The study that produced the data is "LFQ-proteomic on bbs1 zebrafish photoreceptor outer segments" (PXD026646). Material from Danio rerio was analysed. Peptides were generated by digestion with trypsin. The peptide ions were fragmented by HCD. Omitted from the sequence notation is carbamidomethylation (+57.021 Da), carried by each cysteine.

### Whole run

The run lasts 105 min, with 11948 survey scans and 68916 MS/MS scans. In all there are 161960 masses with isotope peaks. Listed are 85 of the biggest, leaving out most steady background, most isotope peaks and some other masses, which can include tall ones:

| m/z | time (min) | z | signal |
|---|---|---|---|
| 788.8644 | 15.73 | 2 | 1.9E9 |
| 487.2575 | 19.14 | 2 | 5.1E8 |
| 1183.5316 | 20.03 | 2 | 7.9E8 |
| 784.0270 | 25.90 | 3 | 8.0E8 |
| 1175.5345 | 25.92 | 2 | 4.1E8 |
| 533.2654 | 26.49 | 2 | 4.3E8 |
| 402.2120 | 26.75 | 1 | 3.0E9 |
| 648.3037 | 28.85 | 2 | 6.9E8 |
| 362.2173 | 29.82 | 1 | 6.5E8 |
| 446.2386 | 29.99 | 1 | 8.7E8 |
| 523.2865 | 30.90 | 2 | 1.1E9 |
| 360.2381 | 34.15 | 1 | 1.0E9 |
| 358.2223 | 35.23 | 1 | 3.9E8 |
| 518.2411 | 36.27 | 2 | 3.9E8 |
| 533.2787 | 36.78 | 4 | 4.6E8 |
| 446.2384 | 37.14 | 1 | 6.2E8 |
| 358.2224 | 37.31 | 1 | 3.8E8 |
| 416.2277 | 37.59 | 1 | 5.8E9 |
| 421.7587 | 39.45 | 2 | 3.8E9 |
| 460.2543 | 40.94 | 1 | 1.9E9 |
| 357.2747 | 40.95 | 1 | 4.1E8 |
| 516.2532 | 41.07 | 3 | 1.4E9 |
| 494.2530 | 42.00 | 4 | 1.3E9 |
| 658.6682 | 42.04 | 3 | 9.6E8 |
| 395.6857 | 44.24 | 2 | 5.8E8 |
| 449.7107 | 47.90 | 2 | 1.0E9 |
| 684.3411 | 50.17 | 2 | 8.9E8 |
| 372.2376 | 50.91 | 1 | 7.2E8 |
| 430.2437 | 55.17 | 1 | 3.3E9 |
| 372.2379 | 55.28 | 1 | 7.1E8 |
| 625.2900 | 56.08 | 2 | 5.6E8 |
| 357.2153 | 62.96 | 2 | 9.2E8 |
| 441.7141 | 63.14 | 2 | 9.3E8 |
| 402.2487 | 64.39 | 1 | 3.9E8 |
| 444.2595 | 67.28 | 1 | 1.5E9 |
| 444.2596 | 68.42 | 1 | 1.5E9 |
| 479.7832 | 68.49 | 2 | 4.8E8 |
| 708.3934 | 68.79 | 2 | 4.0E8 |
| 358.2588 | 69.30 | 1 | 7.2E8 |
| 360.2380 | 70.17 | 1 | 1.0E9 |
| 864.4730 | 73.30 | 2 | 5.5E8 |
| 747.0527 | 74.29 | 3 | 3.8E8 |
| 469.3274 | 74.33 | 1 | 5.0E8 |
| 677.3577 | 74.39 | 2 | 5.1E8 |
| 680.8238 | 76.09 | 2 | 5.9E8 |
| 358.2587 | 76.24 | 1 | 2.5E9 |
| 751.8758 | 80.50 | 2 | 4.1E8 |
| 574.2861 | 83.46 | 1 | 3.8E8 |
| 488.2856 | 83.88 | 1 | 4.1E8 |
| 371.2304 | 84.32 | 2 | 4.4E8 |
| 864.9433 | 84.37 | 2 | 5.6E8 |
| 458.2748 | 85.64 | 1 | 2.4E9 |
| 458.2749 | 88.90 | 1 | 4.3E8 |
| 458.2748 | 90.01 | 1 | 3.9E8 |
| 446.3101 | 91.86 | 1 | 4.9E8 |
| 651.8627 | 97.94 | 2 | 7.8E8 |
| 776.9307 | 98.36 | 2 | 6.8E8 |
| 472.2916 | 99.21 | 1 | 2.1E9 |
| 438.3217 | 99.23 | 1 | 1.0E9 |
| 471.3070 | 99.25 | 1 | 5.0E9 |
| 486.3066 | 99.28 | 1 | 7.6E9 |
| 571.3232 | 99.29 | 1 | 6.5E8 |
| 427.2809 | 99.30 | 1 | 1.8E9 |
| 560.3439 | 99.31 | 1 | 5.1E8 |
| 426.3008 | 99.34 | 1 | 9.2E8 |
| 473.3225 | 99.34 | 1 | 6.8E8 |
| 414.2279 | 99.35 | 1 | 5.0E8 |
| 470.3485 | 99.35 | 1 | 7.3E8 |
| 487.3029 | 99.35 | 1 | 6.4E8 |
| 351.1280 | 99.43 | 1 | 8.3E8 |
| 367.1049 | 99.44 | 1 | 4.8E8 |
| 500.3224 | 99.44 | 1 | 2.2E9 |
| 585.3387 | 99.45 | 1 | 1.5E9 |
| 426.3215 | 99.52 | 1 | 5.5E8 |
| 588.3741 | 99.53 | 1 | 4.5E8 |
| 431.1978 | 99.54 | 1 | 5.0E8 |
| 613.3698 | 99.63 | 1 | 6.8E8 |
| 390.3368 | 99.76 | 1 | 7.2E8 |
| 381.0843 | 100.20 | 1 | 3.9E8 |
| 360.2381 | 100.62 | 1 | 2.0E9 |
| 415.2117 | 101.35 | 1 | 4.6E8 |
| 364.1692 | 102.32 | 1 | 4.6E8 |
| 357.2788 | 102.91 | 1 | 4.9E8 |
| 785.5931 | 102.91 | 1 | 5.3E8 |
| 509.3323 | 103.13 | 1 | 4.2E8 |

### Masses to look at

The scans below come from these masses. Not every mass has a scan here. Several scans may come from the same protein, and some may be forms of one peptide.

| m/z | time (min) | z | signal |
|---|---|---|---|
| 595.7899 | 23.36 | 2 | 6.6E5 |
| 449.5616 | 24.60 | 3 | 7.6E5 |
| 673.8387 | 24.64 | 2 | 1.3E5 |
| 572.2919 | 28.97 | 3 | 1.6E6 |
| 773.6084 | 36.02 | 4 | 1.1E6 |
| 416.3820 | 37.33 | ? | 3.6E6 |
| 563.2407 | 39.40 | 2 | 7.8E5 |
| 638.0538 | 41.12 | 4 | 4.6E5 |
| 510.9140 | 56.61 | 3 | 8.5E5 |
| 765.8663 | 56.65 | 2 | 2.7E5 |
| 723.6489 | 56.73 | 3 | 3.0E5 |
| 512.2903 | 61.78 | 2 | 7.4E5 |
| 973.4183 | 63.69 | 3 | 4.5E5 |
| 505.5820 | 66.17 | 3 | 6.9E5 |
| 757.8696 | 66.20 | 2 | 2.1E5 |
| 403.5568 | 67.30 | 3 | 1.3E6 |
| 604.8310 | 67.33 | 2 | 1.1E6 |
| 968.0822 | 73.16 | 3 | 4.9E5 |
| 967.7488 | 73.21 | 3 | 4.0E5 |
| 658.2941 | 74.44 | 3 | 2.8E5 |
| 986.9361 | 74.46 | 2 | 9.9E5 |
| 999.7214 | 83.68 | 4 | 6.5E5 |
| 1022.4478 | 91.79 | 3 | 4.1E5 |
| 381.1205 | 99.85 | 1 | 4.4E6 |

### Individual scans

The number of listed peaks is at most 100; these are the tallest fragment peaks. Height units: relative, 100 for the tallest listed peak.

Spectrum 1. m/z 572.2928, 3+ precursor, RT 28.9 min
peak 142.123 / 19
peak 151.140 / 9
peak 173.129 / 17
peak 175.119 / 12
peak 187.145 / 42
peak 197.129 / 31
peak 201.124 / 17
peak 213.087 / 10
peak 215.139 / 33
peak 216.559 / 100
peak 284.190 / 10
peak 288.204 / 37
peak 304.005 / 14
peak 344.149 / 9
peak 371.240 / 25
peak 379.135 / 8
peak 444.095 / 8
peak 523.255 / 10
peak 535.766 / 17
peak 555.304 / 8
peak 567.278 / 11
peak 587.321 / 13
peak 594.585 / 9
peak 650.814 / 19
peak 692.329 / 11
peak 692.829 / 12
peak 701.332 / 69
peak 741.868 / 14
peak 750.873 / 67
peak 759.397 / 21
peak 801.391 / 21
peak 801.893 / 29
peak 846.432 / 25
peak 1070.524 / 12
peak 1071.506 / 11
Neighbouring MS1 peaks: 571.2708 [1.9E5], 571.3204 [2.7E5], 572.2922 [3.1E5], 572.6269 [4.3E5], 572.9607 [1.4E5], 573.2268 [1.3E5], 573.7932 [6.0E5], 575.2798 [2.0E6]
Peak annotations: 175.119 y1 +R, 371.240 y3 +PV, 587.321 y5 +SE, 759.397 y7 +TA, 846.432 y8 +S, 1070.524 y10 +SH, 535.766 y10²⁺, 650.814 y12²⁺ +TE, 701.332 y13²⁺ +T, 750.873 y14²⁺ +V, 801.391 y15²⁺ +T, 215.139 b2 +IT, 692.329 y13-H2O²⁺, 692.829 y13-NH3²⁺, 741.868 y14-H2O²⁺, 197.129 b2-H2O, 187.145 a2, 173.129 internal TV-CO, 201.124 internal TV, 801.893 y15²⁺ M+1
Candidate: ITVTTESHSTASEPVR [99%]

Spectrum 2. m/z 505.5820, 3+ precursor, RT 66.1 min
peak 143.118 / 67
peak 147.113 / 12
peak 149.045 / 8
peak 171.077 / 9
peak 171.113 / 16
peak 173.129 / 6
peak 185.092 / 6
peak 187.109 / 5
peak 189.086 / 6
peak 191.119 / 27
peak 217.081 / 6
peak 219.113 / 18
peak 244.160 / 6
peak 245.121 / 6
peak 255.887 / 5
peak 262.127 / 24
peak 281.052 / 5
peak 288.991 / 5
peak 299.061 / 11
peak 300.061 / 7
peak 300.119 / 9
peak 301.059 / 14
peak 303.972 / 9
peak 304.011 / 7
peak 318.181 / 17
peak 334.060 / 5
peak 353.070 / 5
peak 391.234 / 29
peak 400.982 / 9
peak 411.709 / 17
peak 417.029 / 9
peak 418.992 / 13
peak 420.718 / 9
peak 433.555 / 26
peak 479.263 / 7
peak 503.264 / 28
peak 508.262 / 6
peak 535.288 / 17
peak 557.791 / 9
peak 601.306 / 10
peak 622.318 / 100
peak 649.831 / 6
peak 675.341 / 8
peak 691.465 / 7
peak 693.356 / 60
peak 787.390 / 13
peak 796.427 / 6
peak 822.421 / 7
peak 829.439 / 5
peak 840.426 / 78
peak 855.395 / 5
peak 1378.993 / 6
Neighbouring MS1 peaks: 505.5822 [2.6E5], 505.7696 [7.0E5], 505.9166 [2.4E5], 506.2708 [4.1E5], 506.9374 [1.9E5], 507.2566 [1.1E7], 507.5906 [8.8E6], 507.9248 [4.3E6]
Peak annotations: 147.113 y1 +K, 503.264 y5, 787.390 y7 +FH, 557.791 y10²⁺ +DVL, 601.306 y11²⁺ +S, 649.831 y12²⁺ +P, 433.555 y12³⁺, 217.081 b2 +ES, 189.086 a2
Candidate: ESPSDVLFHPAGMK [99%]

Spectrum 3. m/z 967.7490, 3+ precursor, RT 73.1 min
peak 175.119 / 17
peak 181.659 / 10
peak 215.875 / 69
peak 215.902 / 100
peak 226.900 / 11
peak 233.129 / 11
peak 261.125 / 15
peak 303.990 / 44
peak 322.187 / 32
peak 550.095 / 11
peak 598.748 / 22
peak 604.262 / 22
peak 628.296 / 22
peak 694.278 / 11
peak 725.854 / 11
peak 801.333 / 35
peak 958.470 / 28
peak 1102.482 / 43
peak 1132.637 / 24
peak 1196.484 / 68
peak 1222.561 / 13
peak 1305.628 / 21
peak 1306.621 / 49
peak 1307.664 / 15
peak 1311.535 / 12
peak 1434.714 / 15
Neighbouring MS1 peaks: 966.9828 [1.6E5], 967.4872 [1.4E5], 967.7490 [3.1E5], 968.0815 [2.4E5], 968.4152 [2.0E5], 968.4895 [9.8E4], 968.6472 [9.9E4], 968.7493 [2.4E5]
Peak annotations: 175.119 y1 +R, 322.187 y2 +F, 1196.484 y10, 598.748 y10²⁺, 1311.535 y11 +D, 1102.482 b12, 604.262 internal PYVED
Candidate: TSTGSAGGQHAFPYVEDPSDEEMADFR [60%]; something unlisted [40%]

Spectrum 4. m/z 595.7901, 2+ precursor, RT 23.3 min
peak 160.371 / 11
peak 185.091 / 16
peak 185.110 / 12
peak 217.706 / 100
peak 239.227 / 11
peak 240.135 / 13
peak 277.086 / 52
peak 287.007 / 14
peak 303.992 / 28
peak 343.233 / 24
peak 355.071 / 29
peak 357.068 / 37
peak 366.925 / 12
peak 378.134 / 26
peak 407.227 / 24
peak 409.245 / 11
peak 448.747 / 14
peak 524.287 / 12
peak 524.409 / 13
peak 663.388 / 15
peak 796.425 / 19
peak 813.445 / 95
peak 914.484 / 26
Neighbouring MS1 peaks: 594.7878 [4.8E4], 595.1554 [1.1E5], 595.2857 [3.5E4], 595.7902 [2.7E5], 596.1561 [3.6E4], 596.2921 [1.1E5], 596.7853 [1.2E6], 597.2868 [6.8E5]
Peak annotations: 343.233 y3 +PVK, 813.445 y8, 407.227 y8²⁺, 914.484 y9 +T, 277.086 b2 +M[+15.9949]E, 378.134 b3 +T, 796.425 y8-NH3, 448.747 y9-H2O²⁺, 185.091 internal SP
Candidate: M[+15.9949]ETPQSASPVK [90%]

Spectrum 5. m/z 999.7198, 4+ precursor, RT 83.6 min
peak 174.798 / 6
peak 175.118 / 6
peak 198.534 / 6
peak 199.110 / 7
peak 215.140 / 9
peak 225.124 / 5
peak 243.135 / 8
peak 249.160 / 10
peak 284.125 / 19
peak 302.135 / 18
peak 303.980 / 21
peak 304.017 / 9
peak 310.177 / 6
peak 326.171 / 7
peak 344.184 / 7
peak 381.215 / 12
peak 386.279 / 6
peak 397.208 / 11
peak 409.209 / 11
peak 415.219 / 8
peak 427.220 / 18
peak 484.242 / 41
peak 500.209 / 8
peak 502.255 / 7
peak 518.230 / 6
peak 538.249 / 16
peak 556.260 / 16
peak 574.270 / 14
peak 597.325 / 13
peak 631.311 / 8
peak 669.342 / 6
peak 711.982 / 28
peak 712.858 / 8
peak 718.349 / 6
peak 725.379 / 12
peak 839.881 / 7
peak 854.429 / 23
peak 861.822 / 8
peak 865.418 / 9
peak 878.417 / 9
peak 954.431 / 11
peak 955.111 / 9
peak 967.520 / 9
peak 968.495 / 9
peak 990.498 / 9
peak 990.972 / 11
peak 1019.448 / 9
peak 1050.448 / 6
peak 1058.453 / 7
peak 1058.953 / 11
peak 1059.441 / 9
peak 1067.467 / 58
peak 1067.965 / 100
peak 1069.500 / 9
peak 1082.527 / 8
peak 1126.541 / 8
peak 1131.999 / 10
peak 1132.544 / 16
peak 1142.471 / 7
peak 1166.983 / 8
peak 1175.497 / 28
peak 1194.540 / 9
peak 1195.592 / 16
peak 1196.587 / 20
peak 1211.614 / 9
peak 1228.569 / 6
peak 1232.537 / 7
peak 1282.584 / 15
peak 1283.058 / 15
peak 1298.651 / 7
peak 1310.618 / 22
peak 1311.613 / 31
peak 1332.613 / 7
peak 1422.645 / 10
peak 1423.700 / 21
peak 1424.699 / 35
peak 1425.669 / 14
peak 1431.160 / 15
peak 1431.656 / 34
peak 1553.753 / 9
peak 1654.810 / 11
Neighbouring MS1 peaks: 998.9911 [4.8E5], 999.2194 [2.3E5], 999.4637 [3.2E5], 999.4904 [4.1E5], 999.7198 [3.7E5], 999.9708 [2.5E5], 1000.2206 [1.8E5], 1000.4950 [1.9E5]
Peak annotations: 175.118 y1 +R, 865.418 y8, 954.431 y19²⁺, 1067.467 y21²⁺ +PE, 711.982 y21³⁺, 1131.999 y22²⁺ +E, 1175.497 y23²⁺ +S, 1282.584 y25²⁺ +TL, 1431.160 y28²⁺ +PTV, 302.135 b3 +DSV, 415.219 b4 +L, 502.255 b5 +S, 1132.544 b11, 1431.656 y14-NH3, 1058.453 y21-H2O²⁺, 1058.953 y21-NH3²⁺, 1166.983 y23-NH3²⁺, 1422.645 y28-NH3²⁺, 284.125 b3-H2O, 397.208 b4-H2O, 484.242 b5-H2O, 631.311 b6-H2O, 1211.614 b12-H2O, 427.220 internal LSEP, 1067.965 y21²⁺ M+1
Candidate: DSVLSFGQQGLPTVTLSEPEDDSAASSANHSPNHSPTGR isolated at M+3 [85%]; something unlisted [15%]

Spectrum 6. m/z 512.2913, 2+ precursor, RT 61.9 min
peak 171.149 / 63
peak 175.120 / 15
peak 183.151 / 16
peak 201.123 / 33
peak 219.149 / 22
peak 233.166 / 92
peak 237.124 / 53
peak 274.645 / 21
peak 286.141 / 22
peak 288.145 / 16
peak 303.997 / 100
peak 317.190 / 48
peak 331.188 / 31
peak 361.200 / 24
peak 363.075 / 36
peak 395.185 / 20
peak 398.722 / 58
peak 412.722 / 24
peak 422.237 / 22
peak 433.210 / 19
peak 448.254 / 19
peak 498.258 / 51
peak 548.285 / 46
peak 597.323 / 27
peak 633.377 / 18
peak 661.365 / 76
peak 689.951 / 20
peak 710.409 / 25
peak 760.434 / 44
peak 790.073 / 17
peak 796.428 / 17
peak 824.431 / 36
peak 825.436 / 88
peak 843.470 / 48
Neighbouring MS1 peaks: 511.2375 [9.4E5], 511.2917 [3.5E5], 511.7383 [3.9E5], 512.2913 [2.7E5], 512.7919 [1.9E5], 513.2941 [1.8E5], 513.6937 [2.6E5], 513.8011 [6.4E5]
Peak annotations: 175.120 y1 +R, 361.200 y2 +W, 498.258 y3 +H, 597.323 y4 +V, 710.409 y5 +L, 825.436 y6 +D, 171.149 a2
Candidate: VVDLVHWR [99%]

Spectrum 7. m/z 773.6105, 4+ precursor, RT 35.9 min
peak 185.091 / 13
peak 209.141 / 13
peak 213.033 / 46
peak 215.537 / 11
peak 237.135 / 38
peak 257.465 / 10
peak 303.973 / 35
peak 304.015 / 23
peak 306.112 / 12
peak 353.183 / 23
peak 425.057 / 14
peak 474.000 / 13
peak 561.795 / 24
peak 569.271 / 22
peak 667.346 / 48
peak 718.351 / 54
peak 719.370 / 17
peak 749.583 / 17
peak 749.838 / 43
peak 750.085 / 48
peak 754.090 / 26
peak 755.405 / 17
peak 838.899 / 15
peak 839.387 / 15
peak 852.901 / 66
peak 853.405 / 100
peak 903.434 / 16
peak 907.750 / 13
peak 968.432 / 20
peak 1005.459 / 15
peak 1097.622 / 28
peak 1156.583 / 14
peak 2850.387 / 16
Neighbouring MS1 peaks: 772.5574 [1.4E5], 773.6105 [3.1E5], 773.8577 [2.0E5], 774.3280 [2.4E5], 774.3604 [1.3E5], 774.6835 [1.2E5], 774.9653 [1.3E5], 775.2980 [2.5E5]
Peak annotations: 718.351 y13²⁺, 852.901 y16²⁺ +PGD, 903.434 y17²⁺ +T, 1005.459 y19²⁺ +GM[+15.9949], 185.091 b2 +SP, 353.183 b4 +PA, 968.432 b11, 306.112 internal GM[+15.9949]T, 853.405 y16²⁺ M+1
Candidate: SPPAPTGTDSGIGM[+15.9949]TPGDPSDHQTTLQGSHK isolated at M+1 [60%]; something unlisted [40%]

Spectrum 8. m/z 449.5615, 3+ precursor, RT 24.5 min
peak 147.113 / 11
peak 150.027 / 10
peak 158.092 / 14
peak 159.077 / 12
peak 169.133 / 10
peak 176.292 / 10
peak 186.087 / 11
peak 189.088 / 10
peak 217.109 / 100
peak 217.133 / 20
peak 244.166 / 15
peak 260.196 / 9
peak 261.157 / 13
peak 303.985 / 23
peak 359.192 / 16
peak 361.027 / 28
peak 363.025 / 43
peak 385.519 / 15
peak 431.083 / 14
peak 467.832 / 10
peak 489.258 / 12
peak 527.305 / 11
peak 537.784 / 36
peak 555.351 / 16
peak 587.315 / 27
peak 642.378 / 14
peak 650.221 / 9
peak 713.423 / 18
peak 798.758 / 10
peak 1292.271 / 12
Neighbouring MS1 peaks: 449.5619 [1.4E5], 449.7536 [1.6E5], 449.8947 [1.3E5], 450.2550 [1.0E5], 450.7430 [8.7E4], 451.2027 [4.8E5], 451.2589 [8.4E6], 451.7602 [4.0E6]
Peak annotations: 147.113 y1 +K, 261.157 y2 +N, 587.315 y5 +PQT, 489.258 y8²⁺ +FDK, 537.784 y9²⁺ +P, 159.077 b2 +AS
Candidate: ASNPFDKPQTNK [99%]

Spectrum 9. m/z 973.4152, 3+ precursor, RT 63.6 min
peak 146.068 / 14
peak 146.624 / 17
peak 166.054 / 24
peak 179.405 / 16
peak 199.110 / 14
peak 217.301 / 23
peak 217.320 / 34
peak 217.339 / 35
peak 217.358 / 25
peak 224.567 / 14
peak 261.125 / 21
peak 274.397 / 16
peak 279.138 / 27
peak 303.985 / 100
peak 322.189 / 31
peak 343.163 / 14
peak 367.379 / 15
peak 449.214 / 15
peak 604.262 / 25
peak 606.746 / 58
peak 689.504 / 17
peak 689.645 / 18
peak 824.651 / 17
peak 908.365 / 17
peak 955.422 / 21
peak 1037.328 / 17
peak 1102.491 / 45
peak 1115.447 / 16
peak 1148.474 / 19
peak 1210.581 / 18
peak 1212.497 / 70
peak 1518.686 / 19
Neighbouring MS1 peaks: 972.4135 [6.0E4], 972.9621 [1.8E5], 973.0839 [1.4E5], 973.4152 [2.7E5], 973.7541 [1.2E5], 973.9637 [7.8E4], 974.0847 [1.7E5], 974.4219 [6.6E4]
Peak annotations: 322.189 y2 +FR, 1115.447 y9, 1212.497 y10 +P, 606.746 y10²⁺, 908.365 y15²⁺, 955.422 b11, 1102.491 b12 +F, 604.262 internal PYVED
Candidate: TSTGSAGGQHAFPYVEDPSDEEM[+15.9949]ADFR isolated at M+1 [60%]; something unlisted [40%]

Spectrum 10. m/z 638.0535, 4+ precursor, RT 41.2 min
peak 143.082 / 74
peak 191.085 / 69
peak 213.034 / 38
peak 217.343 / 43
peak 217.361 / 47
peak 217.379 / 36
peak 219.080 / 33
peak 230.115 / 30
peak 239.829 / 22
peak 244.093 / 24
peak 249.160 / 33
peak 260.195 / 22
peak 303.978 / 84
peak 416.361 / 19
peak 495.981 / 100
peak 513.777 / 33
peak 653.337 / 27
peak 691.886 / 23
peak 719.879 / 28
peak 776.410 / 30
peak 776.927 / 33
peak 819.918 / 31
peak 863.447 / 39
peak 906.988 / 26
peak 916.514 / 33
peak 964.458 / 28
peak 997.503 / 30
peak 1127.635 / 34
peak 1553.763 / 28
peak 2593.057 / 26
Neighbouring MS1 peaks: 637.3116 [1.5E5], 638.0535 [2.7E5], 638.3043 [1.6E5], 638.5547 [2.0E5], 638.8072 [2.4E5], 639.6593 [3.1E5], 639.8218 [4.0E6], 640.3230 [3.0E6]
Peak annotations: 260.195 y2 +IK, 916.514 y8, 1127.635 y10 +PN, 719.879 y13²⁺ +SSH, 776.410 y14²⁺ +I, 819.918 y15²⁺ +S, 863.447 y16²⁺ +S, 219.080 b2 +SM, 191.085 a2
Candidate: SMSSTQDSSSISSHPNPPPIHDIK [90%]

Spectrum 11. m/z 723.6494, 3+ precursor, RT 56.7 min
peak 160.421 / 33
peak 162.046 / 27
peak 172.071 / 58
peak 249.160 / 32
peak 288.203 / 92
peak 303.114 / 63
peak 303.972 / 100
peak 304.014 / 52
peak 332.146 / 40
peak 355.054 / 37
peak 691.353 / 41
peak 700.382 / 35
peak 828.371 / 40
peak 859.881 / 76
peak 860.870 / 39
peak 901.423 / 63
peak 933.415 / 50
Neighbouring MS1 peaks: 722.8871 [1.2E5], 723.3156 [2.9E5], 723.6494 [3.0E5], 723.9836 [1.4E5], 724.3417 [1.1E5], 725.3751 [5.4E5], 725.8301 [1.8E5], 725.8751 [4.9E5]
Peak annotations: 288.203 y2 +LR, 859.881 y15²⁺, 933.415 y16²⁺ +F, 172.071 b2 +NG, 303.114 b3 +M
Candidate: NGMFGSAGPHFDEM[+15.9949]RDDLR isolated at M+1 [60%]; something unlisted [40%]

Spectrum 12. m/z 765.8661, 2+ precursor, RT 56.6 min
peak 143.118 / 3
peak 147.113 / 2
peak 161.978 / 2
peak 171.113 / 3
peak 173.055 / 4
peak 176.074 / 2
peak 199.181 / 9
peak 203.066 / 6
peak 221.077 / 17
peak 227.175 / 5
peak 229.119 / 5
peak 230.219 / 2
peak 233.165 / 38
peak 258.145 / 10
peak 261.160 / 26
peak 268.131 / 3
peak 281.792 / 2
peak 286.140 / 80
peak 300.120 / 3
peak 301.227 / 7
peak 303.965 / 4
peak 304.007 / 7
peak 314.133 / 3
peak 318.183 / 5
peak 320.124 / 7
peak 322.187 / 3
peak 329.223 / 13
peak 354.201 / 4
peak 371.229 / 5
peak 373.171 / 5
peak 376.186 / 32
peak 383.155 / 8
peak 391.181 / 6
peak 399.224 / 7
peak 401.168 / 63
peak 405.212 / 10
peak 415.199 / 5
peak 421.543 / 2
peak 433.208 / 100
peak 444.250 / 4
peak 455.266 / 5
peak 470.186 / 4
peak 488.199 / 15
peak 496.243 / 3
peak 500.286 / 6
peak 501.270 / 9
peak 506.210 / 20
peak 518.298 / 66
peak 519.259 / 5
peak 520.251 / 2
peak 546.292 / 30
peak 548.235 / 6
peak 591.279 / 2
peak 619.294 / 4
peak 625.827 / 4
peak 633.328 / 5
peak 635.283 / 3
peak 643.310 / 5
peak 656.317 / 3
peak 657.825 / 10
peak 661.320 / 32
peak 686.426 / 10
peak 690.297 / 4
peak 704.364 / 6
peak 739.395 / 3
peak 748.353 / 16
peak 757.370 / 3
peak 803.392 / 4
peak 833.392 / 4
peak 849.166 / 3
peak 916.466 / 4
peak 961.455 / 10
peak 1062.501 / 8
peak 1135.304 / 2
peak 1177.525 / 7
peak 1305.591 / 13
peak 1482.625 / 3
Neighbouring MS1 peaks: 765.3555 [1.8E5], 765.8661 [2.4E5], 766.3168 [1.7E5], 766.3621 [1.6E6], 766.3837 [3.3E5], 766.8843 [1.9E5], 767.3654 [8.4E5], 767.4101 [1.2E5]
Against scan 2, the neutral mass is about 15.99 Da heavier. Shared peaks include scan 2's y1. Shifted by that mass, divided by the ion's charge: scan 2's y5 to 519.259, y7 to 803.392, y12²⁺ to 657.825.
Peak annotations: 147.113 y1 +K, 519.259 y5, 656.317 y6 +H, 803.392 y7 +F, 916.466 y8 +L, 657.825 y12²⁺, 314.133 b3 +ESP, 401.168 b4 +S, 619.294 b12²⁺, 625.827 y12-CH4SO²⁺, 383.155 b4-H2O, 286.140 a3, 373.171 a4, 300.120 internal PSD
Candidate: ESPSDVLFHPAGM[+15.9949]K [98%]
Probably co-isolated: ILGADTGAELEETGR [z=2] - 227.175 b2, 961.455 y9, 1062.501 y10, 1177.525 y11, 1305.591 y13

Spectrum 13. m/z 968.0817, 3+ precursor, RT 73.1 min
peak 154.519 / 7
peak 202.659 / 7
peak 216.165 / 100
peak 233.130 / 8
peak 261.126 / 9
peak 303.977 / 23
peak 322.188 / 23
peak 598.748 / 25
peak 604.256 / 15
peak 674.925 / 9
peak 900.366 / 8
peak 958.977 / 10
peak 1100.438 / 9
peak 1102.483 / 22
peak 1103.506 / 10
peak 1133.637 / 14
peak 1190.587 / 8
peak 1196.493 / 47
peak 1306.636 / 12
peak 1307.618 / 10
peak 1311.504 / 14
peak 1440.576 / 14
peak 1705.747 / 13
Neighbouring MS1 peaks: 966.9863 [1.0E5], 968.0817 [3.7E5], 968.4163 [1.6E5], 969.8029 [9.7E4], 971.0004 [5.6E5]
Peak annotations: 322.188 y2 +FR, 1196.493 y10, 598.748 y10²⁺, 1311.504 y11 +D, 1440.576 y12 +E, 900.366 y15²⁺ +PYV, 1102.483 b12, 1705.747 b17
Candidate: TSTGSAGGQHAFPYVEDPSDEEMADFR isolated at M+1 [60%]; something unlisted [40%]

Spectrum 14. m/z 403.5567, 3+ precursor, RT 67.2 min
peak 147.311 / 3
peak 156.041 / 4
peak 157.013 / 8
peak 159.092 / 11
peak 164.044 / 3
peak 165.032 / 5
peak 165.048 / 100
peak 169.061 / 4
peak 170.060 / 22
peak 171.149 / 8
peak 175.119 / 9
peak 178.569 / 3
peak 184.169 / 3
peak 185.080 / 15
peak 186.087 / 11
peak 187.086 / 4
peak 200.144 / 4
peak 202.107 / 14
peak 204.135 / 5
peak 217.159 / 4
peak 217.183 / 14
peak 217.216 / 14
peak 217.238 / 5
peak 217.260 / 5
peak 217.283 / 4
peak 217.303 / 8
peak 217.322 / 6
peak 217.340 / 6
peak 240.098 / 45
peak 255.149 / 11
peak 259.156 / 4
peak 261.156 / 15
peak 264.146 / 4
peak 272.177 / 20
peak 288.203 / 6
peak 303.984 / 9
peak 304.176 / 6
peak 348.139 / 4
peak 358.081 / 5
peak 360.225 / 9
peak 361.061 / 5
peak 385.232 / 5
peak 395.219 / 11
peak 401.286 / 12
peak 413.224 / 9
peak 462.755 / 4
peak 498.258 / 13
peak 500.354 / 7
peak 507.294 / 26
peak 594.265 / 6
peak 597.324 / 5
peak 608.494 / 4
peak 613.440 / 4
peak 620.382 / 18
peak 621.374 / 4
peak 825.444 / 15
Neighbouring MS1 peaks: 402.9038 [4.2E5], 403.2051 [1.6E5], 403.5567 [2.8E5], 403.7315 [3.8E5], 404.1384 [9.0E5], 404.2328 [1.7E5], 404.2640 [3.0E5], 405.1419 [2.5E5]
Relative to scan 6, the neutral mass is about 185.08 Da heavier. Shared peaks include that scan's y1, y3, y4 and y6.
Peak annotations: 175.119 y1 +R, 498.258 y3 +HW, 597.324 y4 +V, 825.444 y6 +DL, 413.224 y6²⁺, 462.755 y7²⁺ +V, 186.087 b2 +GQ, 169.061 b2-NH3, 159.092 immonium W
Candidate: GQVVDLVHWR [90%]

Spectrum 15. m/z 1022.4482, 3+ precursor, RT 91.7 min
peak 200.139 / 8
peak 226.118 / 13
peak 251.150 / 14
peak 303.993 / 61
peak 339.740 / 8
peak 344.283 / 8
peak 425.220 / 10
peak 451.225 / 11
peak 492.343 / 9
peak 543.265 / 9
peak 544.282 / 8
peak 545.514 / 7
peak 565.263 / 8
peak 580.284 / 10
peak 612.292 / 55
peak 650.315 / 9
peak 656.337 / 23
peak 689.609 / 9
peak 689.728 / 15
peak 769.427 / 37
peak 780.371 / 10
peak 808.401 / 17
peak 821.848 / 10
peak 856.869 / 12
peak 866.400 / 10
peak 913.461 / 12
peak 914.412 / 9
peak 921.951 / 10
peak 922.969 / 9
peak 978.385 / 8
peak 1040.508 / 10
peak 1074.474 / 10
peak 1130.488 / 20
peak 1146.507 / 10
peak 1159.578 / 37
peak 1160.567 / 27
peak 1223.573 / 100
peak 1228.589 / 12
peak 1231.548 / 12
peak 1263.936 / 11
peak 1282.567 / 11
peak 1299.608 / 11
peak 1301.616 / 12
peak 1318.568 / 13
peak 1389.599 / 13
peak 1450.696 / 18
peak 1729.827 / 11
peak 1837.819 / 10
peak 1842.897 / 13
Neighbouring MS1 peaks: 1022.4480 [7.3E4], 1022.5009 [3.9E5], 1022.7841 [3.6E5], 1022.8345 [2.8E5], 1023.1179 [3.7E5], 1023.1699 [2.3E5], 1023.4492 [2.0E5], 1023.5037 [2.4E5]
Peak annotations: 425.220 y3 +FMK, 1130.488 y10, 1231.548 y11 +T, 1318.568 y12 +S, 1389.599 y13 +A, 914.412 b7, 565.263 b10²⁺ +GTG, 1228.589 b11 +V, 1299.608 b12 +A, 650.315 b12²⁺, 1282.567 b12-NH3
Candidate: QQFHPFEGTGVAM[+15.9949]ETASTGDSLSDMFMK [90%]

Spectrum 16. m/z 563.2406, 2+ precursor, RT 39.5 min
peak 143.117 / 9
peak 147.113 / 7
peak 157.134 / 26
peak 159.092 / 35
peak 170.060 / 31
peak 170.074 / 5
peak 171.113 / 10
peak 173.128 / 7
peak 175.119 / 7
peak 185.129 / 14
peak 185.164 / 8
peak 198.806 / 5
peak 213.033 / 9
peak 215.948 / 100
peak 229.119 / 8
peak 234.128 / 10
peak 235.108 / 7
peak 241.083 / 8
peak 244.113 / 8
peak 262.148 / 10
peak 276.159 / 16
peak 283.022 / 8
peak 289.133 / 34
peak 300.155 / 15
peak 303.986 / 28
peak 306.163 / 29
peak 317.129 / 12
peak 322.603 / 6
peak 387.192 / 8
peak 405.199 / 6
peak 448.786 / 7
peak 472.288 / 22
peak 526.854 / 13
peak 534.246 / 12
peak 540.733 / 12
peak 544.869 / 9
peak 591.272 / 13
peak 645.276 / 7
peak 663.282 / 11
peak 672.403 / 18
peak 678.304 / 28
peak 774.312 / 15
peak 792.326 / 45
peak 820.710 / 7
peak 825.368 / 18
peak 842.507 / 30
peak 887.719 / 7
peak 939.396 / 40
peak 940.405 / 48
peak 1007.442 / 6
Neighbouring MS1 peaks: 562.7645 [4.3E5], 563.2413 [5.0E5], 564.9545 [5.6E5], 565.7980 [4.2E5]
Peak annotations: 147.113 y1 +K, 276.159 y2 +E, 405.199 y3 +E, 534.246 y4 +E, 663.282 y5 +E, 792.326 y6 +E, 939.396 y7 +F, 387.192 y3-H2O, 645.276 y5-H2O, 774.312 y6-H2O, 306.163 a2, 159.092 immonium W
Candidate: WFEEEEEK [99%]
Probably co-isolated: ALDFSGEETR [z=2] - 175.119 y1, 185.129 b2, 300.155 b3, 591.272 y5, 678.304 y6, 940.405 y8

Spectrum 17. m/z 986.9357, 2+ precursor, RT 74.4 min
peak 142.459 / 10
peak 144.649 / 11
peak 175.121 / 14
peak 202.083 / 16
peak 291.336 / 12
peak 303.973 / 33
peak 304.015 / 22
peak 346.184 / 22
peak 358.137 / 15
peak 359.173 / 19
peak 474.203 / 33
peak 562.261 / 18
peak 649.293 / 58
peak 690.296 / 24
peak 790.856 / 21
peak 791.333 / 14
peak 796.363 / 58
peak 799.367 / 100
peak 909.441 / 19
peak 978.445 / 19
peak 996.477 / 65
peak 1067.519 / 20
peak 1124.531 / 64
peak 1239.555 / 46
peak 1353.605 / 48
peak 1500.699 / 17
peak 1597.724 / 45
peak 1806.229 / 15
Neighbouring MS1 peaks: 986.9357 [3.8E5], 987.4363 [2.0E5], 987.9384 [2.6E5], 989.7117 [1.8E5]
Peak annotations: 175.121 y1 +R, 346.184 y3 +GN, 562.261 y5 +SE, 649.293 y6 +S, 796.363 y7 +F, 909.441 y8 +L, 996.477 y9 +S, 1067.519 y10 +A, 1124.531 y11 +G, 1239.555 y12 +D, 1353.605 y13 +N, 1500.699 y14 +F, 1597.724 y15 +P, 799.367 y15²⁺, 790.856 y15-NH3²⁺, 358.137 b4-H2O, 202.083 internal SN, 359.173 internal NPF, 474.203 internal PFND
Candidate: SSSNPFNDGASLFSSEGNR [99%]

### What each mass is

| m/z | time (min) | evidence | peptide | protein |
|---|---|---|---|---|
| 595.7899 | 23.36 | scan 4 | M[+15.9949]ETPQSASPVK | rtn1a |
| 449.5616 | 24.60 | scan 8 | ASNPFDKPQTNK | rtn1a |
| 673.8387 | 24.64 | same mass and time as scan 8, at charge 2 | ASNPFDKPQTNK | rtn1a |
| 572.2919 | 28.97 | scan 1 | ITVTTESHSTASEPVR | rtn1a |
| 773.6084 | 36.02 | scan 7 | SPPAPTGTDSGIGM[+15.9949]TPGDPSDHQTTLQGSHK isolated at M+1 (uncertain) | rtn1a, if the peptide is right |
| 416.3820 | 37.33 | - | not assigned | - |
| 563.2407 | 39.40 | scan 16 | WFEEEEEK | rtn1a |
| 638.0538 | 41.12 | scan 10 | SMSSTQDSSSISSHPNPPPIHDIK | rtn1a |
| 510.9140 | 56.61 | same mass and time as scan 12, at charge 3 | ESPSDVLFHPAGM[+15.9949]K | rtn1a |
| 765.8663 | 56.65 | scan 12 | ESPSDVLFHPAGM[+15.9949]K | rtn1a |
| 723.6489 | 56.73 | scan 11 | NGMFGSAGPHFDEM[+15.9949]RDDLR isolated at M+1 (uncertain) | rtn1a, if the peptide is right |
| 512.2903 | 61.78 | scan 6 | VVDLVHWR | rtn1a |
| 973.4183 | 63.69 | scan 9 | TSTGSAGGQHAFPYVEDPSDEEM[+15.9949]ADFR isolated at M+1 (uncertain) | rtn1a, if the peptide is right |
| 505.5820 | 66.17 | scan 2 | ESPSDVLFHPAGMK | rtn1a |
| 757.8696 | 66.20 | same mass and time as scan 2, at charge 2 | ESPSDVLFHPAGMK | rtn1a |
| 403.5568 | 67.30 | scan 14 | GQVVDLVHWR | a variant or close relative of rtn1a |
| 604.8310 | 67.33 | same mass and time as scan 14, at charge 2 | GQVVDLVHWR | a variant or close relative of rtn1a |
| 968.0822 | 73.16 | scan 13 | TSTGSAGGQHAFPYVEDPSDEEMADFR isolated at M+1 (uncertain) | rtn1a, if the peptide is right |
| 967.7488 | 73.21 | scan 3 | TSTGSAGGQHAFPYVEDPSDEEMADFR (uncertain) | rtn1a, if the peptide is right |
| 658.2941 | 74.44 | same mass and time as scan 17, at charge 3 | SSSNPFNDGASLFSSEGNR | rtn1a |
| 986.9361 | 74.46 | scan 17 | SSSNPFNDGASLFSSEGNR | rtn1a |
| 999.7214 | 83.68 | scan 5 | DSVLSFGQQGLPTVTLSEPEDDSAASSANHSPNHSPTGR isolated at M+3 | rtn1a |
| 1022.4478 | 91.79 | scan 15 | QQFHPFEGTGVAM[+15.9949]ETASTGDSLSDMFMK | rtn1a |
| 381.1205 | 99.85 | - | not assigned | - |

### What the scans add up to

- Scans 1, 2, 4, 5, 6, 8, 10, 12, 14, 15, 16 and 17: 11 peptides of Reticulon (rtn1a, Q4G5V7) or of its close relatives. Scans 3, 7, 9, 11 and 13 may belong here too.